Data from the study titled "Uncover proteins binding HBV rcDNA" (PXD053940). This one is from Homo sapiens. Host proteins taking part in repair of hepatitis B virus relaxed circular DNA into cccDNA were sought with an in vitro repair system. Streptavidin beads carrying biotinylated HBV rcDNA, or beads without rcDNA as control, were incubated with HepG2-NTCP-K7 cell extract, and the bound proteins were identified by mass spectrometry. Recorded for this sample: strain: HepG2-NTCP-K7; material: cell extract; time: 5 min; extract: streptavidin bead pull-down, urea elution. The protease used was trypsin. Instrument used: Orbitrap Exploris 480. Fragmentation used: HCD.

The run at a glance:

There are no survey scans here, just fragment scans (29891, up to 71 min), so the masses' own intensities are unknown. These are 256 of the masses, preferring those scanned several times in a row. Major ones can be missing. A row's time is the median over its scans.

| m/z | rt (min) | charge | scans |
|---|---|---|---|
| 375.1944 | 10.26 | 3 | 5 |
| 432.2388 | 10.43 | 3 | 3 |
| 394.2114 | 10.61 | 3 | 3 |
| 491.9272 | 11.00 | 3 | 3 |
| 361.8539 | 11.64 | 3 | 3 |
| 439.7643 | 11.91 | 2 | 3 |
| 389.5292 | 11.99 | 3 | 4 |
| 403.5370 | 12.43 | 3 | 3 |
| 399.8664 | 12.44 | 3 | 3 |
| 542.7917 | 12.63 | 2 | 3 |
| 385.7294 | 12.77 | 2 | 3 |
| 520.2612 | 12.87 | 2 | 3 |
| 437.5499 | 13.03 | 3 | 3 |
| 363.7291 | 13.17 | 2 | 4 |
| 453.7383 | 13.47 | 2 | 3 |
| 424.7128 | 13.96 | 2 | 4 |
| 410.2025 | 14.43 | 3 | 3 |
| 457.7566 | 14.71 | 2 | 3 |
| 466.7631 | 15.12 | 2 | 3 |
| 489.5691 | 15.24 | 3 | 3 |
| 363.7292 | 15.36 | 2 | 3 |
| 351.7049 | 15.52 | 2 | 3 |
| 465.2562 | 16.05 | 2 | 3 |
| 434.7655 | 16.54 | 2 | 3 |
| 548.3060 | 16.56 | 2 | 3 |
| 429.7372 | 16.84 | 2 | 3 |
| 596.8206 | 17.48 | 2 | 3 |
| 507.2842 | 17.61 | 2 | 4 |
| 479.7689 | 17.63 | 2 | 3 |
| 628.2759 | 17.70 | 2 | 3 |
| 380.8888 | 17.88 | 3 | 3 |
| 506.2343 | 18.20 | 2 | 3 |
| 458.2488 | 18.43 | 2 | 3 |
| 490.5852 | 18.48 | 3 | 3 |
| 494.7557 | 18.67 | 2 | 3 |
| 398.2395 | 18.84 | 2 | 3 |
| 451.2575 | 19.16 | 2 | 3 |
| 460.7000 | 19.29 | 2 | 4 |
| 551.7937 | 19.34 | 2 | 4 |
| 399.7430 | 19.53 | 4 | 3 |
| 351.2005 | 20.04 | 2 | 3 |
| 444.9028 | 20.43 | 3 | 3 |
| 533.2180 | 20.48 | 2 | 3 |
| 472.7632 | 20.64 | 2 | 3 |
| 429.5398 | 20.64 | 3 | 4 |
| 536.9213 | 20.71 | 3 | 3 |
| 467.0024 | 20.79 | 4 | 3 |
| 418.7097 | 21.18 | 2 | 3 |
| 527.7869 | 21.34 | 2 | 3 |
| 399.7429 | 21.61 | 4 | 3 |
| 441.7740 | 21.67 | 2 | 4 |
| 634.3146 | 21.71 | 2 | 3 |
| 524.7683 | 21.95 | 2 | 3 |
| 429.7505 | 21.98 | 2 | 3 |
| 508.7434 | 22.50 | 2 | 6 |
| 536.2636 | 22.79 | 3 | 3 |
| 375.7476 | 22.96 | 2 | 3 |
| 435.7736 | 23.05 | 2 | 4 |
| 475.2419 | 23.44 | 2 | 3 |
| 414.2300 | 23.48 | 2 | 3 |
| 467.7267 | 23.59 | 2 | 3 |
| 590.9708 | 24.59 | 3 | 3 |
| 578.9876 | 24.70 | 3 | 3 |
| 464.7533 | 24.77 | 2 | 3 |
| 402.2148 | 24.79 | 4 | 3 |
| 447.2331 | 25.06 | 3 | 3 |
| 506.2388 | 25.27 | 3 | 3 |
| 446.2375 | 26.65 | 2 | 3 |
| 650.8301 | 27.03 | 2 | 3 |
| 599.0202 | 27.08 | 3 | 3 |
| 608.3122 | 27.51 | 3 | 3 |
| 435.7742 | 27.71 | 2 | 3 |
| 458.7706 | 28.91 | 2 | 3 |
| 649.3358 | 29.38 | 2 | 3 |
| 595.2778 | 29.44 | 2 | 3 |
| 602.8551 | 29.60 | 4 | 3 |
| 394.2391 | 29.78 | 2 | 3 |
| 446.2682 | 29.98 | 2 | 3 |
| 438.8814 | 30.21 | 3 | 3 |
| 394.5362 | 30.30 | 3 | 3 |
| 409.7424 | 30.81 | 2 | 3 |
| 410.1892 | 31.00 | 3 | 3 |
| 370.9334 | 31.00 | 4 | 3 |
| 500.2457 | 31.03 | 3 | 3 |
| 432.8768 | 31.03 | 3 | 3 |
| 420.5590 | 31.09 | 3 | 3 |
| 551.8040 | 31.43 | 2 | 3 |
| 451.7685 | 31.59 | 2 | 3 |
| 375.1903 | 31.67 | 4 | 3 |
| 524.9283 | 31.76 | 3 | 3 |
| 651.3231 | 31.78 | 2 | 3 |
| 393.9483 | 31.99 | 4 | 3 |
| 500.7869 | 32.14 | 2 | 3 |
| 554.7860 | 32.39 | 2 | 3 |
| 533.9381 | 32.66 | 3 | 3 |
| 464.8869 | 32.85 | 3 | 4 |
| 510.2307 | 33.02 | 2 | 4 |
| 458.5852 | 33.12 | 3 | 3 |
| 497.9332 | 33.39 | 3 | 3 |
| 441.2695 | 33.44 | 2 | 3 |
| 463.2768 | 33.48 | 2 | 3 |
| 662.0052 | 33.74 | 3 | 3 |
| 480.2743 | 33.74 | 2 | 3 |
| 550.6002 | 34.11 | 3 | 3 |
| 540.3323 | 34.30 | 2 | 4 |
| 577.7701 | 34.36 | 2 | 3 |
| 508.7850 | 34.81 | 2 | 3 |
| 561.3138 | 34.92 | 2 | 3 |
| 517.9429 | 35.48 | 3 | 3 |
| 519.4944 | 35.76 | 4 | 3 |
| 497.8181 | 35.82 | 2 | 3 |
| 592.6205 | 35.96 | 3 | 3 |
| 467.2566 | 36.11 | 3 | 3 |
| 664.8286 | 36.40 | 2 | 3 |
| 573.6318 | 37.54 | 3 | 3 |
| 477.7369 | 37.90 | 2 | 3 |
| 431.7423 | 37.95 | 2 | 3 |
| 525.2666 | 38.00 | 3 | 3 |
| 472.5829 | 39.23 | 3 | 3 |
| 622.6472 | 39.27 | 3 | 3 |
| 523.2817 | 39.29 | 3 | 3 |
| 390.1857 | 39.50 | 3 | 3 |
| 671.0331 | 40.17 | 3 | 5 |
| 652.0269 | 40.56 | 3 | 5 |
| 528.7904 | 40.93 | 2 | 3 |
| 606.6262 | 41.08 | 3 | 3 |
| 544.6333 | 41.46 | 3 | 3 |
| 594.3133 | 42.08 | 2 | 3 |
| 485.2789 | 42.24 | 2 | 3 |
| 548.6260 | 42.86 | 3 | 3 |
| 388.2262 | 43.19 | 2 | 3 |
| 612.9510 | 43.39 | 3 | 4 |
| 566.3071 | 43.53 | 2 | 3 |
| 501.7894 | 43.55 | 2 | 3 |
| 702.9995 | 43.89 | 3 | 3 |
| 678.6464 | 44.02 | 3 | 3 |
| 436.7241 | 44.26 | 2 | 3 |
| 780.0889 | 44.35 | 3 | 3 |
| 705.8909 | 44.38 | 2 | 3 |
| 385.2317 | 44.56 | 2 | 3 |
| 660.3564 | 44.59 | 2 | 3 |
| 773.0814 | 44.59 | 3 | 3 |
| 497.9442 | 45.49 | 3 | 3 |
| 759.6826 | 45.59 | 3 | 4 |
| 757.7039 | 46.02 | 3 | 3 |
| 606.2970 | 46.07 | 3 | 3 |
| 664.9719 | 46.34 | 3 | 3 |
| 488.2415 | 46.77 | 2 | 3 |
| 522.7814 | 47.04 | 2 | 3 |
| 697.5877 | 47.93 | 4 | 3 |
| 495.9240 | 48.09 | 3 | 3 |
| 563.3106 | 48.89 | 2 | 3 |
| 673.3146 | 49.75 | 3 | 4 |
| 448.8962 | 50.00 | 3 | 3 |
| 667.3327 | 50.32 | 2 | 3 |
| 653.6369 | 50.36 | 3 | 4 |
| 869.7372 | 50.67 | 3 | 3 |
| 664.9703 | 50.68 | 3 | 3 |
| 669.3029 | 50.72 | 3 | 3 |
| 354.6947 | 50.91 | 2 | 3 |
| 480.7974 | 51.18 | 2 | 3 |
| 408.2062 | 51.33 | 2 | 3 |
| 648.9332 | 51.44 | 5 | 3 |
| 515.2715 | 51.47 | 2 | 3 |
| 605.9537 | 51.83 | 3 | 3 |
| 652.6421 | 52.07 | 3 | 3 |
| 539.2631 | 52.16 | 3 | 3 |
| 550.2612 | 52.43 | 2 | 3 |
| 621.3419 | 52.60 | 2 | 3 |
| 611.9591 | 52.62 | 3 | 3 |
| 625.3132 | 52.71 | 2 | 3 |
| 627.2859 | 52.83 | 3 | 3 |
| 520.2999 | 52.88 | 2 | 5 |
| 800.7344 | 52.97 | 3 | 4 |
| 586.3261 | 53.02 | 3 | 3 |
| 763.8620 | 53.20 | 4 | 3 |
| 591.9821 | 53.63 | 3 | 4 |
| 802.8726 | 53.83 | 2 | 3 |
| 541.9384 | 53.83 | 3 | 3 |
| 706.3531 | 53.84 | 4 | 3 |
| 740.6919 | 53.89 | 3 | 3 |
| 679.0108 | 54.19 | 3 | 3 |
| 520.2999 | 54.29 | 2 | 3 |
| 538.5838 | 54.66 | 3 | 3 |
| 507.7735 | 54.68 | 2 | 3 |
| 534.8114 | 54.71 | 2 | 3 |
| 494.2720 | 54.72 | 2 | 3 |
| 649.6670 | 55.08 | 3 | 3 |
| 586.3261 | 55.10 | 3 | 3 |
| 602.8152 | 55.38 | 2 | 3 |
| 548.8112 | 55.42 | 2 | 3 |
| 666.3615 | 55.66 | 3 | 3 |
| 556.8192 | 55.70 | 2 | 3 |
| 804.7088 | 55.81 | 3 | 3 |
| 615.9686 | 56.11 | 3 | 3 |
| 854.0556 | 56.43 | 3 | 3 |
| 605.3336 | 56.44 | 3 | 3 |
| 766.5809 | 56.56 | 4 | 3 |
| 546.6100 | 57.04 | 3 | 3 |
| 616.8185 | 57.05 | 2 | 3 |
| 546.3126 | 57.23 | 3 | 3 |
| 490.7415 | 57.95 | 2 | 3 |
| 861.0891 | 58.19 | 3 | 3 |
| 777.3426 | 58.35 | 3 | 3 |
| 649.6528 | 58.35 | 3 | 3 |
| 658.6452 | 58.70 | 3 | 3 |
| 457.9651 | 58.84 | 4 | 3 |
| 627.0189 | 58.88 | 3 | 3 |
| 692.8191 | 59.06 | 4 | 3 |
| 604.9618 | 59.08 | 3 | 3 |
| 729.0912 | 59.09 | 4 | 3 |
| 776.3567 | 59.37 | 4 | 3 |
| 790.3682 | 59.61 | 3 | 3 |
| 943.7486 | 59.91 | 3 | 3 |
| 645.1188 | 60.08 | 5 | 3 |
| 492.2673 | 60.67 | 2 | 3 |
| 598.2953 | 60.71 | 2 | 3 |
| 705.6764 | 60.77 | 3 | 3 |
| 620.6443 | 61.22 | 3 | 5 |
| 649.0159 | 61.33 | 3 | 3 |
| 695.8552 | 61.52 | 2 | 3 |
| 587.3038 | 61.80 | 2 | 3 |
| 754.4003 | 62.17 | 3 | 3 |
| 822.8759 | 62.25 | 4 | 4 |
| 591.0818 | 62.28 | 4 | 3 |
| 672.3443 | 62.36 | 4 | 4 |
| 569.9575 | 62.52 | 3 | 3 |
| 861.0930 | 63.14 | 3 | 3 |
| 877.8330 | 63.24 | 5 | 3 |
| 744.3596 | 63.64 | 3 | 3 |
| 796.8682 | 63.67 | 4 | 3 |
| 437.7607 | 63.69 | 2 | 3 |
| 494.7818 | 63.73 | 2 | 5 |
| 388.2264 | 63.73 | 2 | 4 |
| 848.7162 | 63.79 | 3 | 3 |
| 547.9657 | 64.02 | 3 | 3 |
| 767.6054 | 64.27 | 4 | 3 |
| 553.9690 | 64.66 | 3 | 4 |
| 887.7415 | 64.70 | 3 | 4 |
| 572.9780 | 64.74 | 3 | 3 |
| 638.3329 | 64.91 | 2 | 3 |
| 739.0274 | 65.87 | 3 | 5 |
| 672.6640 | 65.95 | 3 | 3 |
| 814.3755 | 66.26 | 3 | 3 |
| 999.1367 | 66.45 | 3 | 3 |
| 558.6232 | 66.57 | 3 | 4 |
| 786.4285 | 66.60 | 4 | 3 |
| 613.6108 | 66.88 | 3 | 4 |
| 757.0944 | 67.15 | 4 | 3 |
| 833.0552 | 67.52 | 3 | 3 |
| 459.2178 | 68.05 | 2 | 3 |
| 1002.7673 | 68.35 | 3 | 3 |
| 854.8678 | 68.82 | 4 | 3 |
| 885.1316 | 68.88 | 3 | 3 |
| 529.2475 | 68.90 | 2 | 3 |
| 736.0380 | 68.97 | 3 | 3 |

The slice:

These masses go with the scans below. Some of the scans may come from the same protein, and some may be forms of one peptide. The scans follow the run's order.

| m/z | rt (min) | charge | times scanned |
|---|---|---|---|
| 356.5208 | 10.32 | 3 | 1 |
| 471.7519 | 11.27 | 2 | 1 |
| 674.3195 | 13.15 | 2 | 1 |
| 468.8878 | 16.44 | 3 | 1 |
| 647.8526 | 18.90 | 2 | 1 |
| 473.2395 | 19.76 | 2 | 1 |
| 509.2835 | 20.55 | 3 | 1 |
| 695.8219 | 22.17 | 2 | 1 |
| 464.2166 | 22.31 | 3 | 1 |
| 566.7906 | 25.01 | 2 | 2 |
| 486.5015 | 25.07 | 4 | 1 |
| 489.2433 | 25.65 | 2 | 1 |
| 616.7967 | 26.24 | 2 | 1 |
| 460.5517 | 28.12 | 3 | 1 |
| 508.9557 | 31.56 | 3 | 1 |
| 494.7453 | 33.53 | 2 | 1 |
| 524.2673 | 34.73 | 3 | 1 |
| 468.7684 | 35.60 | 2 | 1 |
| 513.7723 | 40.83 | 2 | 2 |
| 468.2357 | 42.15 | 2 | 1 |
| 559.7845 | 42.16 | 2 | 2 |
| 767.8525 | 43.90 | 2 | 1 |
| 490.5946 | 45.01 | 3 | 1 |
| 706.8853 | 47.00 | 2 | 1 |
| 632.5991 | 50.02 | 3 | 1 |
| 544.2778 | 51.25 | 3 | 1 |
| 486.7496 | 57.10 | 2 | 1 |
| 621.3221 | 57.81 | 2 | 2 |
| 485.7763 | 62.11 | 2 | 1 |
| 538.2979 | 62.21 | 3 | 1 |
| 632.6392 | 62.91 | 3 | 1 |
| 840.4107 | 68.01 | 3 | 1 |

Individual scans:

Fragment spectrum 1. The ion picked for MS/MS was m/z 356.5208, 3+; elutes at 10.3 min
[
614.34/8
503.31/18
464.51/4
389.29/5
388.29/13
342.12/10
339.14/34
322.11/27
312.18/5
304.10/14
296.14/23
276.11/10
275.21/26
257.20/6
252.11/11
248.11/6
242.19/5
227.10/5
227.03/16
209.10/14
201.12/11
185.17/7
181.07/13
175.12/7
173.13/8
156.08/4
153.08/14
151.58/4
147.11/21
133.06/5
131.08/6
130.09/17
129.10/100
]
Top candidate: [Carbamyl]-HASPEDIKK (prob. 90%)
Source protein: DnaJ homolog subfamily B member 6 (DNAJB6, O75190)
Fragment matches: y1 at 147.11, y2 at 275.21, y3 at 388.29, y4 at 503.31, b1 at 181.07, b2 at 252.11, b3 at 339.14, y1-H2O at 129.10, y1-NH3 at 130.09, y2-H2O at 257.20, y5-H2O at 614.34, a1 at 153.08

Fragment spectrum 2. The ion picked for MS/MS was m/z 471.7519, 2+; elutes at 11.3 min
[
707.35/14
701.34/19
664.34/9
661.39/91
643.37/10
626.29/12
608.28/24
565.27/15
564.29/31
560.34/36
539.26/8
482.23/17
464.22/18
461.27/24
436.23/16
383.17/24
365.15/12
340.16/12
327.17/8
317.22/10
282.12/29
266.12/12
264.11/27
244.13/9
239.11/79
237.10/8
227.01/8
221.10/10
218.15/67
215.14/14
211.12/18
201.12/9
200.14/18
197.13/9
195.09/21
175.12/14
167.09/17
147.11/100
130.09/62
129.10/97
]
Top candidate: [Carbamyl]-THTVGSVAK (prob. 90%)
Source protein: Villin-1 (VIL1, P09327)
Fragment matches: y1 at 147.11, y2 at 218.15, y3 at 317.22, y5 at 461.27, y6 at 560.34, y7 at 661.39, b2 at 282.12, b3 at 383.17, b4 at 482.23, b5 at 539.26, b6 at 626.29, y1-H2O at 129.10, y1-NH3 at 130.09, y2-H2O at 200.14, y2-NH3 at 201.12, y7-H2O at 643.37, b2-H2O at 264.11, b3-H2O at 365.15, b4-H2O at 464.22, b6-H2O at 608.28, b7-H2O at 707.35, int HT-CO at 211.12, int HT-H2O at 221.10, int HT at 239.11, int VGS at 244.13

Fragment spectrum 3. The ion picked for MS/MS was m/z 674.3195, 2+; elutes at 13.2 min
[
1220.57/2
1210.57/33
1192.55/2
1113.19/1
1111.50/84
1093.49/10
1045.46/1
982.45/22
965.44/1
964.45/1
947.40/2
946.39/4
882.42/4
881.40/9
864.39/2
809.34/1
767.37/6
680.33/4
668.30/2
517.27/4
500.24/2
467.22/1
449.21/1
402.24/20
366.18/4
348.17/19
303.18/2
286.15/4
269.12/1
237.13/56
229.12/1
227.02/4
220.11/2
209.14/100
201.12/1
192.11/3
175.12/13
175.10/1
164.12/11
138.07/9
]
Top candidate: HVETNSYDVQR (prob. 99%)
Source protein: Villin-1 (VIL1, P09327)
Fragment matches: y1 at 175.12, y2 at 303.18, y3 at 402.24, y4 at 517.27, y5 at 680.33, y6 at 767.37, y7 at 881.40, y8 at 982.45, y9 at 1111.50, y10 at 1210.57, b2 at 237.13, b3 at 366.18, b4 at 467.22, b6 at 668.30, b8 at 946.39, b9 at 1045.46, y2-NH3 at 286.15, y4-NH3 at 500.24, y7-NH3 at 864.39, y8-H2O at 964.45, y9-H2O at 1093.49, y10-H2O at 1192.55, b3-H2O at 348.17, b4-H2O at 449.21, a2 at 209.14, int VE-CO at 201.12, int VE at 229.12

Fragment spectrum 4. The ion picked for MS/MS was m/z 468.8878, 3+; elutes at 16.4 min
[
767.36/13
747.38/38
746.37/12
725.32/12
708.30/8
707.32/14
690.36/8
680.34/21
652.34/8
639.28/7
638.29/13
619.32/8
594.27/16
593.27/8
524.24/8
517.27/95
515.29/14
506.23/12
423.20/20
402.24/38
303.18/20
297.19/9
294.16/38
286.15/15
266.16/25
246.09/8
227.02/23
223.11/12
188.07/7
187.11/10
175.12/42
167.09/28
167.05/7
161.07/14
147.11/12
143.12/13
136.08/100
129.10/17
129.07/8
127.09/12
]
Top candidate: [Carbamidomethyl]-HVETNSYDVQR (prob. 45%); alternatively H[Carbamidomethyl]VETNSYDVQR (prob. 25%); alternatively anything else (prob. 30%)
Source protein: Villin-1 (VIL1, P09327), if the peptide is right
Fragment matches (best match): y1 at 175.12, y2 at 303.18, y3 at 402.24, y4 at 517.27, y5 at 680.34, y6 at 767.36, b2 at 294.16, b3 at 423.20, b4 at 524.24, b5 at 638.29, b6 at 725.32, y2-NH3 at 286.15, b4-H2O at 506.23, a1 at 167.09, a2 at 266.16, imm(Y) at 136.08

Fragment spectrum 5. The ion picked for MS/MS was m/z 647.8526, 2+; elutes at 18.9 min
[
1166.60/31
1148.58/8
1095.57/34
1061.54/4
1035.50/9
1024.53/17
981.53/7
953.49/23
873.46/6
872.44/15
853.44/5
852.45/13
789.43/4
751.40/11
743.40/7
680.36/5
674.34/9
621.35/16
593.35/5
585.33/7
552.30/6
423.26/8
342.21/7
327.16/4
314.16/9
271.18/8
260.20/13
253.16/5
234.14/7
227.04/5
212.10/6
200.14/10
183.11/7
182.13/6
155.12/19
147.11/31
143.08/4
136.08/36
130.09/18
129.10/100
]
Top candidate: KAAATTAQEYLK (prob. 99%)
Source protein: Villin-1 (VIL1, P09327)
Fragment matches: y1 at 147.11, y2 at 260.20, y3 at 423.26, y4 at 552.30, y5 at 680.36, y6 at 751.40, y7 at 852.45, y8 at 953.49, y9 at 1024.53, y10 at 1095.57, y11 at 1166.60, b2 at 200.14, b3 at 271.18, b4 at 342.21, b8 at 743.40, b9 at 872.44, b10 at 1035.50, b11 at 1148.58, y1-H2O at 129.10, y1-NH3 at 130.09, b2-H2O at 182.13, b2-NH3 at 183.11, b3-H2O at 253.16, int AA at 143.08, imm(Y) at 136.08

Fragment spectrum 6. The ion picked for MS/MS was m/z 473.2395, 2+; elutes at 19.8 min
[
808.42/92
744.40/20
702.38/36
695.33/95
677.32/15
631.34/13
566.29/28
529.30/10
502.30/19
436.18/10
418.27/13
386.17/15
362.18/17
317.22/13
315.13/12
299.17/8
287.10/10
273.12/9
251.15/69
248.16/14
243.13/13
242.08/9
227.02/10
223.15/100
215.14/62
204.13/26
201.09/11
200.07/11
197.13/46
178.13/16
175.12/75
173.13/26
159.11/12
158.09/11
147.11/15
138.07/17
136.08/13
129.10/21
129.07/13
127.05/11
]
Top candidate: HLELYDR (prob. 90%)
Source protein: U3 small nucleolar RNA-associated protein 15 homolog (UTP15, Q8TED0)
Fragment matches: y1 at 175.12, y4 at 566.29, y5 at 695.33, y6 at 808.42, b2 at 251.15, y1-NH3 at 158.09, y2-NH3 at 273.12, y3-NH3 at 436.18, y5-H2O at 677.32, b3-H2O at 362.18, a2 at 223.15, imm(Y) at 136.08
Likely co-fragmented peptide: EIAENALGK, 2+, precursor 472.76. Ions: y1 at 147.11, y2 at 204.13, b2 at 243.13, y3 at 317.22, y5 at 502.30, y6 at 631.34, y7 at 702.38

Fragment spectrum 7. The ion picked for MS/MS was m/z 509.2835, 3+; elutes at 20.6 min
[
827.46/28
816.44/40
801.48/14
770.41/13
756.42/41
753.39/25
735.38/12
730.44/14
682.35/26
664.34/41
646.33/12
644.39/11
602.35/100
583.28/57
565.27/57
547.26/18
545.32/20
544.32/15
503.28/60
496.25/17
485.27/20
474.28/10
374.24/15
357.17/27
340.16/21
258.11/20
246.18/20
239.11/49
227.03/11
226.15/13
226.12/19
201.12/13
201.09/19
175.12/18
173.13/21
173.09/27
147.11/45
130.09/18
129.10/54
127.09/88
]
Top candidate: THTVGSVAK[Carbamyl]VEQVK (prob. 90%)
Source protein: Villin-1 (VIL1, P09327)
Fragment matches: y1 at 147.11, y2 at 246.18, y3 at 374.24, y4 at 503.28, y5 at 602.35, b2 at 239.11, b3 at 340.16, b5 at 496.25, b6 at 583.28, b7 at 682.35, b8 at 753.39, y1-H2O at 129.10, y1-NH3 at 130.09, y4-H2O at 485.27, y6-NH3 at 756.42, y7-NH3 at 827.46, b6-H2O at 565.27, b7-H2O at 664.34, b8-H2O at 735.38, int TV-CO at 173.13, int TV at 201.12, int EQ at 258.11

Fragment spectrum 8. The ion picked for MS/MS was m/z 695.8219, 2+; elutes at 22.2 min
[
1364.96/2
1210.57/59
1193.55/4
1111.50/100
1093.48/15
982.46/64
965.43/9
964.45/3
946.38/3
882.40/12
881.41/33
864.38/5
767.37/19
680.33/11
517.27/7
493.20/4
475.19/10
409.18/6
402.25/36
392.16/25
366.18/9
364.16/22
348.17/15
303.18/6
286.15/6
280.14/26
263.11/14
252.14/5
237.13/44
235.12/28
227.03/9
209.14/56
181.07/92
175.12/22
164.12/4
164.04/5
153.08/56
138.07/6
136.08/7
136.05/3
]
Relative to scan 3, the neutral mass is about 43.00 Da heavier. Shared peaks include scan 3's y3, y4, y5, y6, y7, y8, y9 and y10. Shifted by that mass: scan 3's b2 to 280.14, b3 to 409.18.
Top candidate: [Carbamyl]-HVETNSYDVQR (prob. 90%)
Source protein: Villin-1 (VIL1, P09327)
Fragment matches: y1 at 175.12, y2 at 303.18, y3 at 402.25, y4 at 517.27, y5 at 680.33, y6 at 767.37, y7 at 881.41, y8 at 982.46, y9 at 1111.50, y10 at 1210.57, b1 at 181.07, b2 at 280.14, b3 at 409.18, y2-NH3 at 286.15, y7-NH3 at 864.38, y8-H2O at 964.45, y8-NH3 at 965.43, y9-H2O at 1093.48, y10-NH3 at 1193.55, a1 at 153.08, a2 at 252.14, imm(Y) at 136.08

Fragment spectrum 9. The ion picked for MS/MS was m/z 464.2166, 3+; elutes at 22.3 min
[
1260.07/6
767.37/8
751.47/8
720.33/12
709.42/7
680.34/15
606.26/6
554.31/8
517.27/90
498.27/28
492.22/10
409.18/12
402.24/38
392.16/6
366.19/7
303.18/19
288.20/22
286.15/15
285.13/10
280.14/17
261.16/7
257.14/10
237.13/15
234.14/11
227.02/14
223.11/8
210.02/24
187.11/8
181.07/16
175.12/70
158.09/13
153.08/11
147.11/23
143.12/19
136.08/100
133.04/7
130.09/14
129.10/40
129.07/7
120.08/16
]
Same neutral mass as scan 8, at another charge and at about the same time. The peaks in common include scan 8's b2, b3, y1, y2, y3, y4, y5 and y6.
Top candidate: [Carbamyl]-HVETNSYDVQR (prob. 90%)
Source protein: Villin-1 (VIL1, P09327)
Fragment matches: y1 at 175.12, y2 at 303.18, y3 at 402.24, y4 at 517.27, y5 at 680.34, y6 at 767.37, b1 at 181.07, b2 at 280.14, b3 at 409.18, y1-NH3 at 158.09, y2-NH3 at 286.15, b4-H2O at 492.22, b5-H2O at 606.26, a1 at 153.08, imm(Y) at 136.08

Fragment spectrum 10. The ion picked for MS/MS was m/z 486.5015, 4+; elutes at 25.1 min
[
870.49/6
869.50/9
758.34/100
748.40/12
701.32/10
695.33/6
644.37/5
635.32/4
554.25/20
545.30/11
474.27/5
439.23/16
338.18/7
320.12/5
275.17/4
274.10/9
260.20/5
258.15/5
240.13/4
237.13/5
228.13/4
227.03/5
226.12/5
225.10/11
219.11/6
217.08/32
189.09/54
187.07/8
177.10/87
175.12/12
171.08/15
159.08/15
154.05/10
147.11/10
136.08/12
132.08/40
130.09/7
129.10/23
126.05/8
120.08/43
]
Top candidate: [Carbamidomethyl]-FDATSMHVKPQVAAQQK (prob. 35%); alternatively anything else (prob. 65%)
Source protein: Villin-1 (VIL1, P09327), if the peptide is right
Fragment matches: y1 at 147.11, y2 at 275.17, y4 at 474.27, y5 at 545.30, y6 at 644.37, b2 at 320.12, y1-H2O at 129.10, y1-NH3 at 130.09, y2-NH3 at 258.15, a1 at 177.10, imm(F) at 120.08

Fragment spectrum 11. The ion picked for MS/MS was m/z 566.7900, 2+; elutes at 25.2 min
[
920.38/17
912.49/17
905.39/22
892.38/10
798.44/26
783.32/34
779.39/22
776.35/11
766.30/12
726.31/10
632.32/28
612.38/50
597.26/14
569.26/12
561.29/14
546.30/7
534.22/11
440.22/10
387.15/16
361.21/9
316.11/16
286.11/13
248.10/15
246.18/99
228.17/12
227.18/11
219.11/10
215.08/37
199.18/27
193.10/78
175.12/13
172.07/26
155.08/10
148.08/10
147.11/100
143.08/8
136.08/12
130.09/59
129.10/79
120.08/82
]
Top candidate: [Carbamidomethyl]-YNGEPVQIR (prob. 75%); alternatively anything else (prob. 25%)
Source protein: Villin-1 (VIL1, P09327), if the peptide is right
Fragment matches: y1 at 175.12, y5 at 612.38, y7 at 798.44, y8 at 912.49, a1 at 193.10, imm(Y) at 136.08

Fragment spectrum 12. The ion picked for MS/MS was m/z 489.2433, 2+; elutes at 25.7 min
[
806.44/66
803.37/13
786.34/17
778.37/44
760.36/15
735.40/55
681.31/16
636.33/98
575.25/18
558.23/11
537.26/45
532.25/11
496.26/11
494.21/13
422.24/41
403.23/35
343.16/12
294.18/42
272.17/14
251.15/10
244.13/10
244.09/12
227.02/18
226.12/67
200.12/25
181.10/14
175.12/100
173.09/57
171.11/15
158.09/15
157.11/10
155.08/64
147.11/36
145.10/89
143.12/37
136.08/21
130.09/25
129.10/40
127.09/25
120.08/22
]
Top candidate: [Carbamyl]-RPYDLDR (prob. 90%)
Source protein: Scaffold attachment factor B1 (SAFB, Q15424) (or a close relative)
Fragment matches: y1 at 175.12, y3 at 403.23, y5 at 681.31, y6 at 778.37, b1 at 200.12, b4 at 575.25, b6 at 803.37, y1-H2O at 157.11, y1-NH3 at 158.09, y6-H2O at 760.36, b4-NH3 at 558.23, b6-NH3 at 786.34, imm(Y) at 136.08

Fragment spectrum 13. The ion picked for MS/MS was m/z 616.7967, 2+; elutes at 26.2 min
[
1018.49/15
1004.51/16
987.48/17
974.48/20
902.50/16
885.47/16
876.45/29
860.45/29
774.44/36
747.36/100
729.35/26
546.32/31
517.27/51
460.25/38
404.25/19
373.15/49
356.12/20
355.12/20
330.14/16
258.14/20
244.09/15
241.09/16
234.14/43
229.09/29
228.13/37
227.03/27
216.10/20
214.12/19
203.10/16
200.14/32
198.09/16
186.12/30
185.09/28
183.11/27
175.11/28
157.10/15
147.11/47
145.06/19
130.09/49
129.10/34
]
Top candidate: [Carbamyl]-TNNLETGPSTR (prob. 90%)
Source protein: Villin-1 (VIL1, P09327)
Fragment matches: y4 at 460.25, y5 at 517.27, y7 at 747.36, y8 at 860.45, y9 at 974.48, b1 at 145.06, b3 at 373.15, y7-H2O at 729.35, b2-H2O at 241.09, b3-NH3 at 356.12

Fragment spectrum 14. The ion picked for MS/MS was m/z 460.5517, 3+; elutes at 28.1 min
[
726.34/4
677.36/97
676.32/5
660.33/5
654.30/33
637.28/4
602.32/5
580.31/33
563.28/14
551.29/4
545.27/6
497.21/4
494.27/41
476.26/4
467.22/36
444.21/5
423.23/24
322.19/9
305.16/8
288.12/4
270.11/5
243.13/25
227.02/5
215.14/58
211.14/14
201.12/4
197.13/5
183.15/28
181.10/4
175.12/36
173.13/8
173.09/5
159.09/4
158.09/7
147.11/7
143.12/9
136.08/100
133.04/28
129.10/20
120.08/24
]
Top candidate: FKDTAYC[Carbamidomethyl]ATFR (prob. 99%)
Source protein: U3 small nucleolar RNA-associated protein 15 homolog (UTP15, Q8TED0)
Fragment matches: y1 at 175.12, y2 at 322.19, y3 at 423.23, y4 at 494.27, y5 at 654.30, b5 at 563.28, b6 at 726.34, y1-NH3 at 158.09, y2-NH3 at 305.16, y4-H2O at 476.26, y5-NH3 at 637.28, b5-H2O at 545.27, int TA at 173.09, int DTA-H2O at 270.11, int DTA at 288.12, imm(F) at 120.08, imm(C(cam)) at 133.04, imm(Y) at 136.08

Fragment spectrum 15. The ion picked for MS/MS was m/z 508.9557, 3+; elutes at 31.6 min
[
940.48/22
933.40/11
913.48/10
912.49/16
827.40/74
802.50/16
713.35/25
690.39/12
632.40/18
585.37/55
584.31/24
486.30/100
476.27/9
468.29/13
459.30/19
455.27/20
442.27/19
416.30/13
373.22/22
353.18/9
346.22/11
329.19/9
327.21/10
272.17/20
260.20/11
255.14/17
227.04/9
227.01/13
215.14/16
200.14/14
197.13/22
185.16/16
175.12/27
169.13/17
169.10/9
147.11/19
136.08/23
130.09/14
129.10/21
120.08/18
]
Top candidate: [Carbamidomethyl]-RLQEENLVITPR (prob. 70%); alternatively anything else (prob. 30%)
Source protein: Villin-1 (VIL1, P09327), if the peptide is right
Fragment matches: y1 at 175.12, y2 at 272.17, y3 at 373.22, y4 at 486.30, y5 at 585.37, b2 at 327.21, b3 at 455.27, b4 at 584.31, b5 at 713.35, b6 at 827.40, b7 at 940.48, y2-NH3 at 255.14, y4-H2O at 468.29, a7 at 912.49, int IT-H2O at 197.13, int IT at 215.14

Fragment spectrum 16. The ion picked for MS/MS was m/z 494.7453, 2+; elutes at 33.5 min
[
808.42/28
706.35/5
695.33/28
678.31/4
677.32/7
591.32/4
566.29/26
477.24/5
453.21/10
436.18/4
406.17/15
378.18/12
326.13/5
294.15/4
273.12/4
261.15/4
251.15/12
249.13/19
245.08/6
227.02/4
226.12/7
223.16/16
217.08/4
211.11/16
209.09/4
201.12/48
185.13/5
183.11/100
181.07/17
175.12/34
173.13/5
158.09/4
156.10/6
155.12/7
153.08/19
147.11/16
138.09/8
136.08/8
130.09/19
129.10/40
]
Against scan 6, the neutral mass is about 43.01 Da heavier. The peaks in common include that scan's y1, y4, y5 and y6. Shifted by that mass: that scan's b2 to 294.15.
Top candidate: [Carbamyl]-HLELYDR (prob. 90%)
Source protein: U3 small nucleolar RNA-associated protein 15 homolog (UTP15, Q8TED0)
Fragment matches: y1 at 175.12, y3 at 453.21, y4 at 566.29, y5 at 695.33, y6 at 808.42, b1 at 181.07, b2 at 294.15, y1-NH3 at 158.09, y2-NH3 at 273.12, y3-NH3 at 436.18, y5-H2O at 677.32, y5-NH3 at 678.31, a1 at 153.08, imm(Y) at 136.08

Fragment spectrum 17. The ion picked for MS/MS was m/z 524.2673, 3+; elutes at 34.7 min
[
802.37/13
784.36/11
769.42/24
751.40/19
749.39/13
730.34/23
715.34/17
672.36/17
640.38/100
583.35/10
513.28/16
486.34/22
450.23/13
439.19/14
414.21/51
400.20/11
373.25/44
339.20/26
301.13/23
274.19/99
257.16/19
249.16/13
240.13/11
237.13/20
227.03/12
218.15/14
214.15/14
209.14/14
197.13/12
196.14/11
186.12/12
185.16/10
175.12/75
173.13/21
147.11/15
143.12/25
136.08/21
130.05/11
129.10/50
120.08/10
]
Top candidate: LYHVSDSEGN[Ammonia-loss]LVVR (prob. 75%); alternatively anything else (prob. 25%)
Source protein: Villin-1 (VIL1, P09327), if the peptide is right
Fragment matches: y1 at 175.12, y2 at 274.19, y3 at 373.25, y4 at 486.34, y5 at 583.35, y6 at 640.38, y7 at 769.42, b3 at 414.21, b4 at 513.28, b6 at 715.34, b7 at 802.37, y2-NH3 at 257.16, y7-H2O at 751.40, b7-H2O at 784.36, a2 at 249.16, int HV-CO at 209.14, int HV at 237.13, int YH at 301.13, int YHV at 400.20, int HVSD at 439.19, imm(Y) at 136.08

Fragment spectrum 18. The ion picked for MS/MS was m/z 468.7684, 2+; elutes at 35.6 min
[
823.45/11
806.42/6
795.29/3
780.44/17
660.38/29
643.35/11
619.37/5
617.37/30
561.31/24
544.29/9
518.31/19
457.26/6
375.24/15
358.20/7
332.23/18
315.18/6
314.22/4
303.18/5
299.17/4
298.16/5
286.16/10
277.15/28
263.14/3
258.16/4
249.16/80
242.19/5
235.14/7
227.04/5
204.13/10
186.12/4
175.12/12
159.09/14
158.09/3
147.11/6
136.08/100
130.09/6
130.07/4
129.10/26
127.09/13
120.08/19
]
Top candidate: IYVWK[Carbamyl]GK (prob. 70%); alternatively anything else (prob. 30%)
Source protein: Villin-1 (VIL1, P09327) (or a close relative), if the peptide is right
Fragment matches: y1 at 147.11, y2 at 204.13, y3 at 375.24, y4 at 561.31, y5 at 660.38, y6 at 823.45, b2 at 277.15, y1-H2O at 129.10, y1-NH3 at 130.09, y2-H2O at 186.12, y5-NH3 at 643.35, y6-NH3 at 806.42, b4-H2O at 544.29, a2 at 249.16, int YV-CO at 235.14, int VW-CO at 258.16, int YV at 263.14, int VW at 286.16, int VWK[Carbamyl] at 457.26, imm(Y) at 136.08, imm(W) at 159.09

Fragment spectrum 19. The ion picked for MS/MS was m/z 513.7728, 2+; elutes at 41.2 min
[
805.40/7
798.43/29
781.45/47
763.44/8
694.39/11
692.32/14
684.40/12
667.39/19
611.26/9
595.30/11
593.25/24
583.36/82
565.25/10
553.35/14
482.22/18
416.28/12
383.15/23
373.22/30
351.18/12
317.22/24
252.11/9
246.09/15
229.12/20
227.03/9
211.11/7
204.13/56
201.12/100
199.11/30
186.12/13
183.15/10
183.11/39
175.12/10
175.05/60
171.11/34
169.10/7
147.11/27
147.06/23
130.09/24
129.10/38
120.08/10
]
Top candidate: EVMNHVLGK (prob. 99%)
Source protein: Villin-1 (VIL1, P09327)
Fragment matches: y1 at 147.11, y2 at 204.13, y3 at 317.22, y4 at 416.28, y5 at 553.35, y6 at 667.39, y7 at 798.43, b2 at 229.12, b5 at 611.26, y1-H2O at 129.10, y1-NH3 at 130.09, y2-H2O at 186.12, b2-H2O at 211.11, b5-H2O at 593.25, b6-H2O at 692.32, b7-H2O at 805.40, a2 at 201.12, int LG at 171.11, int MN at 246.09, int NH at 252.11, int NHV at 351.18, int MNH at 383.15, int VMNH at 482.22

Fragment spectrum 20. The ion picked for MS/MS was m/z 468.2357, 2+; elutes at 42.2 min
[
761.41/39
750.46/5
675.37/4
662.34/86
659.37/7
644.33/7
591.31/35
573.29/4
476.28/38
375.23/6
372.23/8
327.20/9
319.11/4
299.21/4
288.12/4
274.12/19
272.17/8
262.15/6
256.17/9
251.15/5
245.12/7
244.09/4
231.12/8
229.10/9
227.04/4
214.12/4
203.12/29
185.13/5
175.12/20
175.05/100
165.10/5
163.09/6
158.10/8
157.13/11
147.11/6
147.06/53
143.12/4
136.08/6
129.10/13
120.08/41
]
Top candidate: [Carbamyl]-MVADTISR (prob. 90%)
Source protein: Villin-1 (VIL1, P09327)
Fragment matches: y1 at 175.12, y2 at 262.15, y4 at 476.28, y5 at 591.31, y6 at 662.34, y7 at 761.41, b1 at 175.05, b2 at 274.12, y2-NH3 at 245.12, y5-H2O at 573.29, y6-H2O at 644.33, a1 at 147.06, int ADT at 288.12

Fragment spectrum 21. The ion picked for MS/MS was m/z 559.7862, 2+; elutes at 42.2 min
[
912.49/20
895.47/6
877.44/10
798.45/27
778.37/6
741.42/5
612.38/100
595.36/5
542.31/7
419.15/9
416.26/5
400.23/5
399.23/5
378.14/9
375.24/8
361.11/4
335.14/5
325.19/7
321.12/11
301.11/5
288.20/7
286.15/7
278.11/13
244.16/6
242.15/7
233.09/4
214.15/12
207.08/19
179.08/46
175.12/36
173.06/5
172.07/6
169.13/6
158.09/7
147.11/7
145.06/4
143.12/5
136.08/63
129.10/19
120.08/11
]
Top candidate: [Carbamyl]-YNGEPVQIR (prob. 90%)
Source protein: Villin-1 (VIL1, P09327)
Fragment matches: y1 at 175.12, y2 at 288.20, y3 at 416.26, y5 at 612.38, y6 at 741.42, y7 at 798.45, y8 at 912.49, b1 at 207.08, b2 at 321.12, b3 at 378.14, y1-NH3 at 158.09, y3-NH3 at 399.23, y5-NH3 at 595.36, y8-NH3 at 895.47, b3-NH3 at 361.11, a1 at 179.08, int NG at 172.07, int QI-CO at 214.15, int QI at 242.15, int NGE at 301.11, int PVQ at 325.19, imm(Y) at 136.08

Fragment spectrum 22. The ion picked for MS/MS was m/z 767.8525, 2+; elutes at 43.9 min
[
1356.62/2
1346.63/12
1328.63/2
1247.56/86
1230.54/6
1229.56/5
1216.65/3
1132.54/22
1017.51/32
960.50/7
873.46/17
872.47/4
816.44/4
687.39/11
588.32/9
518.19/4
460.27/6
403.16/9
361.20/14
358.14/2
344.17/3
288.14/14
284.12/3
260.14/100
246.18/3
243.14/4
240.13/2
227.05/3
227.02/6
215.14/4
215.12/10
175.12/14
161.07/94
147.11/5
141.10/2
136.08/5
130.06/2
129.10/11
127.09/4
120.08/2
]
Top candidate: [Carbamidomethyl]-MVDDGSGEVQVWR (prob. 70%); alternatively M[Carbamidomethyl]VDDGSGEVQVWR (prob. 20%)
Source protein: Villin-1 (VIL1, P09327)
Fragment matches (best match): y1 at 175.12, y2 at 361.20, y3 at 460.27, y4 at 588.32, y5 at 687.39, y6 at 816.44, y7 at 873.46, y9 at 1017.51, y10 at 1132.54, y11 at 1247.56, y12 at 1346.63, b2 at 288.14, b3 at 403.16, b4 at 518.19, y2-NH3 at 344.17, y11-NH3 at 1230.54, y12-H2O at 1328.63, a1 at 161.07, a2 at 260.14

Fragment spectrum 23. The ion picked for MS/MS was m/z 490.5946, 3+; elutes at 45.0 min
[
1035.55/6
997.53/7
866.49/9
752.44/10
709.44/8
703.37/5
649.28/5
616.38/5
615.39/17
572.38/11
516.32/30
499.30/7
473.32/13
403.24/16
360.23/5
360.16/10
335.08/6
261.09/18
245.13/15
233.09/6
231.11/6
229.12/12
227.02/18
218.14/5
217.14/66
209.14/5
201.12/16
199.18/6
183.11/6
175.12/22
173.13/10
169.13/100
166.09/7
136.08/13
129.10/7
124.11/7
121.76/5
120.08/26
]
Top candidate: LMEVMNHVLGK[Carbamyl]R (prob. 90%)
Source protein: Villin-1 (VIL1, P09327)
Fragment matches: y1 at 175.12, y3 at 403.24, y4 at 516.32, y5 at 615.39, y6 at 752.44, y7 at 866.49, y8 at 997.53, b2 at 245.13, a2 at 217.14, int MEV at 360.16

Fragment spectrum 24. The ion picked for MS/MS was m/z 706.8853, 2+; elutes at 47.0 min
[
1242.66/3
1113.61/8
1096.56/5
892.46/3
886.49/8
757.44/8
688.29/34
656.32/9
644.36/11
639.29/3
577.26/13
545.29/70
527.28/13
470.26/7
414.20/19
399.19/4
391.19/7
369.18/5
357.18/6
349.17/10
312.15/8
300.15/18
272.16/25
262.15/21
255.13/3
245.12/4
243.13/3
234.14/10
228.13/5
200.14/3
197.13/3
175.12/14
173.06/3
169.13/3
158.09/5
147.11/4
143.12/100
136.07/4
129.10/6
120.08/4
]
Top candidate: [Carbamidomethyl]-IENLELVPVDSK (prob. 90%)
Source protein: Villin-1 (VIL1, P09327)
Fragment matches: y1 at 147.11, y2 at 234.14, y3 at 349.17, y5 at 545.29, y6 at 644.36, y7 at 757.44, y8 at 886.49, y10 at 1113.61, y11 at 1242.66, b2 at 300.15, b3 at 414.20, b4 at 527.28, b5 at 656.32, y1-H2O at 129.10, b5-NH3 at 639.29, a1 at 143.12, a2 at 272.16, int VP-CO at 169.13, int VP at 197.13, int NL-CO at 200.14, int NL at 228.13, int LE at 243.13, int PVD at 312.15, int ENL at 357.18, int PVDS at 399.19, int NLEL at 470.26

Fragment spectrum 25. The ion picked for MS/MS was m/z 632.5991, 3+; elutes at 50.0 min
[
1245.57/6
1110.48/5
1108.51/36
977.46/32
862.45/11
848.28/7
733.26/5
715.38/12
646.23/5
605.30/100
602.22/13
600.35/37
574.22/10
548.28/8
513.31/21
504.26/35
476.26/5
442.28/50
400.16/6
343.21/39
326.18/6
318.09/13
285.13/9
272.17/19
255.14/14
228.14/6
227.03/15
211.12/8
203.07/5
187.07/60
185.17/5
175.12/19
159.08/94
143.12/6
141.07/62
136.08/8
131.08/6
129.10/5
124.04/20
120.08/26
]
Top candidate: GESDDFHMDFDSAVAPR (prob. 99%)
Source protein: DNA topoisomerase 2-alpha (TOP2A, P11388)
Fragment matches: y1 at 175.12, y2 at 272.17, y3 at 343.21, y4 at 442.28, y5 at 513.31, y6 at 600.35, y7 at 715.38, y8 at 862.45, y9 at 977.46, y10 at 1108.51, y11 at 1245.57, b2 at 187.07, y2-NH3 at 255.14, y3-NH3 at 326.18, a2 at 159.08, int SD at 203.07, int FH at 285.13, int SDD at 318.09, imm(F) at 120.08

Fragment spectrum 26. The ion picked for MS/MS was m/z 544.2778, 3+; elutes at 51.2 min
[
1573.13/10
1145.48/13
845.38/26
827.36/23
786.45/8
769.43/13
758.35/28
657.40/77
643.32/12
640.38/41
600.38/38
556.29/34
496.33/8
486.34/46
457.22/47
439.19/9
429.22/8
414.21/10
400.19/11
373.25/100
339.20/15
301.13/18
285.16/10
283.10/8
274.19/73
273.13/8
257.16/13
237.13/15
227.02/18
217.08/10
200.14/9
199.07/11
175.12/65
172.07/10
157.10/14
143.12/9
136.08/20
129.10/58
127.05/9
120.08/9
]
Top candidate: [Carbamyl]-LYHVSDSEGNLVVR (prob. 90%)
Source protein: Villin-1 (VIL1, P09327)
Fragment matches: y1 at 175.12, y2 at 274.19, y3 at 373.25, y4 at 486.34, y5 at 600.38, y6 at 657.40, y7 at 786.45, b1 at 157.10, b3 at 457.22, b4 at 556.29, b5 at 643.32, b6 at 758.35, b7 at 845.38, b10 at 1145.48, y2-NH3 at 257.16, y6-NH3 at 640.38, y7-NH3 at 769.43, b7-H2O at 827.36, a1 at 129.10, a3 at 429.22, int GN at 172.07, int SE-H2O at 199.07, int SE at 217.08, int HV at 237.13, int YH-CO at 273.13, int GNL at 285.16, int YH at 301.13, int YHV at 400.19, imm(Y) at 136.08

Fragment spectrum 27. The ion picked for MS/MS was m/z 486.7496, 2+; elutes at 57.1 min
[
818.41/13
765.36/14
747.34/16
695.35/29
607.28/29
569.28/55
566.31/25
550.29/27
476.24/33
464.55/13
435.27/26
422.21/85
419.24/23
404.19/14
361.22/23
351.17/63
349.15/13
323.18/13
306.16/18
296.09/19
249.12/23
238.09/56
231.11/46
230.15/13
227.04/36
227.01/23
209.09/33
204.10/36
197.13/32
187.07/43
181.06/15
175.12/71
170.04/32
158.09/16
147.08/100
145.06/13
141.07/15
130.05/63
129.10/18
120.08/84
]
Top candidate: [Carbamyl]-GHLAFLSGQ (prob. 90%)
Source protein: Cleavage and polyadenylation specificity factor subunit 4 (CPSF4, O95639)
Fragment matches: y1 at 147.08, y2 at 204.10, b2 at 238.09, b3 at 351.17, b4 at 422.21, b5 at 569.28, y1-NH3 at 130.05, y2-NH3 at 187.07, a3 at 323.18, int SG at 145.06, imm(F) at 120.08

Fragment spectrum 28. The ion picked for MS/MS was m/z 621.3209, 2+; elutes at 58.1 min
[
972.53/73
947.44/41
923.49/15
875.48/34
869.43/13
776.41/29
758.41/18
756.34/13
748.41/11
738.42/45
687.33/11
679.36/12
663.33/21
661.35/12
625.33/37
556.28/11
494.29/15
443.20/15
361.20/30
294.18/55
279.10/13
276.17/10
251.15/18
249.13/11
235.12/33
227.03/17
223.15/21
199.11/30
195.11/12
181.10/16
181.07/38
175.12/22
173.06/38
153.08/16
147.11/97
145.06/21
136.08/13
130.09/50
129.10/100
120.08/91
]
Top candidate: [Carbamyl]-EPPHLMSIFK (prob. 90%)
Source protein: Villin-1 (VIL1, P09327)
Fragment matches: y1 at 147.11, y2 at 294.18, y4 at 494.29, y5 at 625.33, y6 at 738.42, y7 at 875.48, y8 at 972.53, b1 at 173.06, y1-H2O at 129.10, y1-NH3 at 130.09, y2-H2O at 276.17, y6-NH3^2+ at 361.20, a1 at 145.06, int PP at 195.11, int HL-CO at 223.15, int PH at 235.12, int HL at 251.15, int PPHLMS at 663.33, int PHLMSI at 679.36, imm(F) at 120.08

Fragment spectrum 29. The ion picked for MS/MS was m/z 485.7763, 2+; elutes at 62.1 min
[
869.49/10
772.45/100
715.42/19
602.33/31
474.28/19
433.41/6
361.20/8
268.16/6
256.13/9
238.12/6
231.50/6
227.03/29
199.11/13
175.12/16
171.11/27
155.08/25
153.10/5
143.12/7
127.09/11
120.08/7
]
Top candidate: TPGLQIWR (prob. 99%)
Source protein: Villin-1 (VIL1, P09327)
Fragment matches: y1 at 175.12, y2 at 361.20, y3 at 474.28, y4 at 602.33, y5 at 715.42, y6 at 772.45, y7 at 869.49, b2 at 199.11, b3 at 256.13, b3-H2O at 238.12, a2 at 171.11, int PG-CO at 127.09, int PG at 155.08, int PGL at 268.16

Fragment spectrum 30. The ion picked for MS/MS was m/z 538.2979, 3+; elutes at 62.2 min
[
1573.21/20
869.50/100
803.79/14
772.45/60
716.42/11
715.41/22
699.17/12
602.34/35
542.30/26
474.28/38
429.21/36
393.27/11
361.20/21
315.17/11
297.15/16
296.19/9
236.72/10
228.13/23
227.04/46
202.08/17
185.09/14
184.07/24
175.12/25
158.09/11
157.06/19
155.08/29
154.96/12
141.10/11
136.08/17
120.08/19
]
Against scan 29, the neutral mass is about 642.33 Da heavier. The peaks in common include scan 29's y1, y2, y3, y4, y6 and y7.
Top candidate: [Carbamidomethyl]-GSLNITTPGLQIWR (prob. 75%); alternatively anything else (prob. 25%)
Source protein: Villin-1 (VIL1, P09327), if the peptide is right
Fragment matches: y1 at 175.12, y2 at 361.20, y3 at 474.28, y4 at 602.34, y6 at 772.45, y7 at 869.50, b2 at 202.08, b3 at 315.17, b4 at 429.21, b5 at 542.30, y1-NH3 at 158.09, b2-H2O at 184.07, b3-H2O at 297.15, int PG at 155.08, int LN at 228.13

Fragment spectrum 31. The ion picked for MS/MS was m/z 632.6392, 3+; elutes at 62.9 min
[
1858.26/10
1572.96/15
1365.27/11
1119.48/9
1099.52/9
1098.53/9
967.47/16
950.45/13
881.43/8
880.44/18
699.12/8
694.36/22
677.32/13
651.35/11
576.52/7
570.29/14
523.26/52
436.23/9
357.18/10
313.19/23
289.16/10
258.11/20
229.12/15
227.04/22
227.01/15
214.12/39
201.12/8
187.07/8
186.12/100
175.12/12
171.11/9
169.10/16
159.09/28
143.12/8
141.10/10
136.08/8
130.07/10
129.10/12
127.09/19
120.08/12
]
Top candidate: NVVAGEVEMSWK[Carbamyl]SFNR (prob. 90%)
Source protein: Villin-1 (VIL1, P09327)
Fragment matches: y1 at 175.12, y2 at 289.16, y3 at 436.23, y4 at 523.26, y5 at 694.36, y6 at 880.44, y7 at 967.47, b2 at 214.12, b3 at 313.19, b6 at 570.29, y7-NH3 at 950.45, a2 at 186.12, int VA-CO at 143.12, int VA at 171.11, int GE at 187.07, int EV-CO at 201.12, int EV at 229.12, int AGE at 258.11, int VAGE at 357.18, imm(F) at 120.08, imm(W) at 159.09

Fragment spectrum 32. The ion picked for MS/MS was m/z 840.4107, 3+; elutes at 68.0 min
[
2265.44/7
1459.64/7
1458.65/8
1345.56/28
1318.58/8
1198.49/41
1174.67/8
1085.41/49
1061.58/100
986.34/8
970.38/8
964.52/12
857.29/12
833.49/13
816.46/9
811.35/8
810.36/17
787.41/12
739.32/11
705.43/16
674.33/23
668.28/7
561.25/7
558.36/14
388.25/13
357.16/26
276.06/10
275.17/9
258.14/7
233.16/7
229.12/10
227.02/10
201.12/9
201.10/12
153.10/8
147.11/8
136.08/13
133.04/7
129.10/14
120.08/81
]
Top candidate: VEAAHC[Carbamidomethyl]AAC[Carbamidomethyl]DLFIPMQFGIIQK (prob. 99%)
Source protein: A-kinase anchor protein 8-like (AKAP8L, Q9ULX6)
Fragment matches: y1 at 147.11, y2 at 275.17, y3 at 388.25, y5 at 558.36, y6 at 705.43, y7 at 833.49, y8 at 964.52, y9 at 1061.58, y10 at 1174.67, b2 at 229.12, b6 at 668.28, b7 at 739.32, b8 at 810.36, b9 at 970.38, b10 at 1085.41, b11 at 1198.49, b12 at 1345.56, b13 at 1458.65, y1-H2O at 129.10, y2-NH3 at 258.14, y7-NH3 at 816.46, a2 at 201.12, int C[Carbamidomethyl]D at 276.06, int PMQ at 357.16, int PMQFG at 561.25, int PMQFGI at 674.33, imm(F) at 120.08, imm(C(cam)) at 133.04

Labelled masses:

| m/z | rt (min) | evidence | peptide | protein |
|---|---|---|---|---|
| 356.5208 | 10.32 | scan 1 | [Carbamyl]-HASPEDIKK | DNAJB6 |
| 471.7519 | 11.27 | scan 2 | [Carbamyl]-THTVGSVAK | VIL1 |
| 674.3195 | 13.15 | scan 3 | HVETNSYDVQR | VIL1 |
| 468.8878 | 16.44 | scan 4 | [Carbamidomethyl]-HVETNSYDVQR (only a guess) | VIL1, if the peptide is right |
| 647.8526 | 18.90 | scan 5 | KAAATTAQEYLK | VIL1 |
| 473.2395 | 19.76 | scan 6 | HLELYDR | UTP15 |
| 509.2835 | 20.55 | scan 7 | THTVGSVAK[Carbamyl]VEQVK | VIL1 |
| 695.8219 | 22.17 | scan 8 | [Carbamyl]-HVETNSYDVQR | VIL1 |
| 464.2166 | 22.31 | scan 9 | [Carbamyl]-HVETNSYDVQR | VIL1 |
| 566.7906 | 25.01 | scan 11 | [Carbamidomethyl]-YNGEPVQIR (uncertain) | VIL1, if the peptide is right |
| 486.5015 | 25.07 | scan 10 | [Carbamidomethyl]-FDATSMHVKPQVAAQQK (only a guess) | VIL1, if the peptide is right |
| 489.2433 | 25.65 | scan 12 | [Carbamyl]-RPYDLDR | SAFB (or a close relative) |
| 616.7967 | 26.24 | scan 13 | [Carbamyl]-TNNLETGPSTR | VIL1 |
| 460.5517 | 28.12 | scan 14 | FKDTAYC[Carbamidomethyl]ATFR | UTP15 |
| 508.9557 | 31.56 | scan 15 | [Carbamidomethyl]-RLQEENLVITPR (uncertain) | VIL1, if the peptide is right |
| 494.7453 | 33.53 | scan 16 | [Carbamyl]-HLELYDR | UTP15 |
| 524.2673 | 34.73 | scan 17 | LYHVSDSEGN[Ammonia-loss]LVVR (uncertain) | VIL1, if the peptide is right |
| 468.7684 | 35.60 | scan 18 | IYVWK[Carbamyl]GK (uncertain) | VIL1 (or a close relative), if the peptide is right |
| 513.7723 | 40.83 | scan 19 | EVMNHVLGK | VIL1 |
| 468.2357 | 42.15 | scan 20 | [Carbamyl]-MVADTISR | VIL1 |
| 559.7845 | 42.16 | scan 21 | [Carbamyl]-YNGEPVQIR | VIL1 |
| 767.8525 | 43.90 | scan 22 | [Carbamidomethyl]-MVDDGSGEVQVWR (site uncertain) | VIL1 |
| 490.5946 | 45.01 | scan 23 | LMEVMNHVLGK[Carbamyl]R | VIL1 |
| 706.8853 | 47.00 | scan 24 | [Carbamidomethyl]-IENLELVPVDSK | VIL1 |
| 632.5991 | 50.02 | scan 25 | GESDDFHMDFDSAVAPR | TOP2A |
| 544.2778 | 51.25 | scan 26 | [Carbamyl]-LYHVSDSEGNLVVR | VIL1 |
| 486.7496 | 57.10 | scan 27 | [Carbamyl]-GHLAFLSGQ | CPSF4 |
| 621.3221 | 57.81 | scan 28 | [Carbamyl]-EPPHLMSIFK | VIL1 |
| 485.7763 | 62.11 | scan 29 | TPGLQIWR | VIL1 |
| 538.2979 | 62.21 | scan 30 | [Carbamidomethyl]-GSLNITTPGLQIWR (uncertain) | VIL1, if the peptide is right |
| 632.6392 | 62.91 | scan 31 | NVVAGEVEMSWK[Carbamyl]SFNR | VIL1 |
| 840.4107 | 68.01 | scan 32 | VEAAHC[Carbamidomethyl]AAC[Carbamidomethyl]DLFIPMQFGIIQK | AKAP8L |

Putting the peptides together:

- Scans 2, 3, 5, 7, 8, 9, 13, 19, 20, 21, 22, 23, 24, 26, 28, 29 and 31: 15 peptides of Villin-1 (VIL1, P09327). These scans cover residues 16-23, 128-138, 147-162, 222-233, 255-268, 361-374, 392-416, 470-478, 484-493, 506-516, 572-579 and 672-683 of its 827 residues. Scans 4, 10, 11, 15, 17, 18 and 30 may belong here too.
- Scans 6, 14 and 16: 2 peptides of U3 small nucleolar RNA-associated protein 15 homolog (UTP15, Q8TED0). These scans cover residues 79-89 and 360-366 of its 518 residues.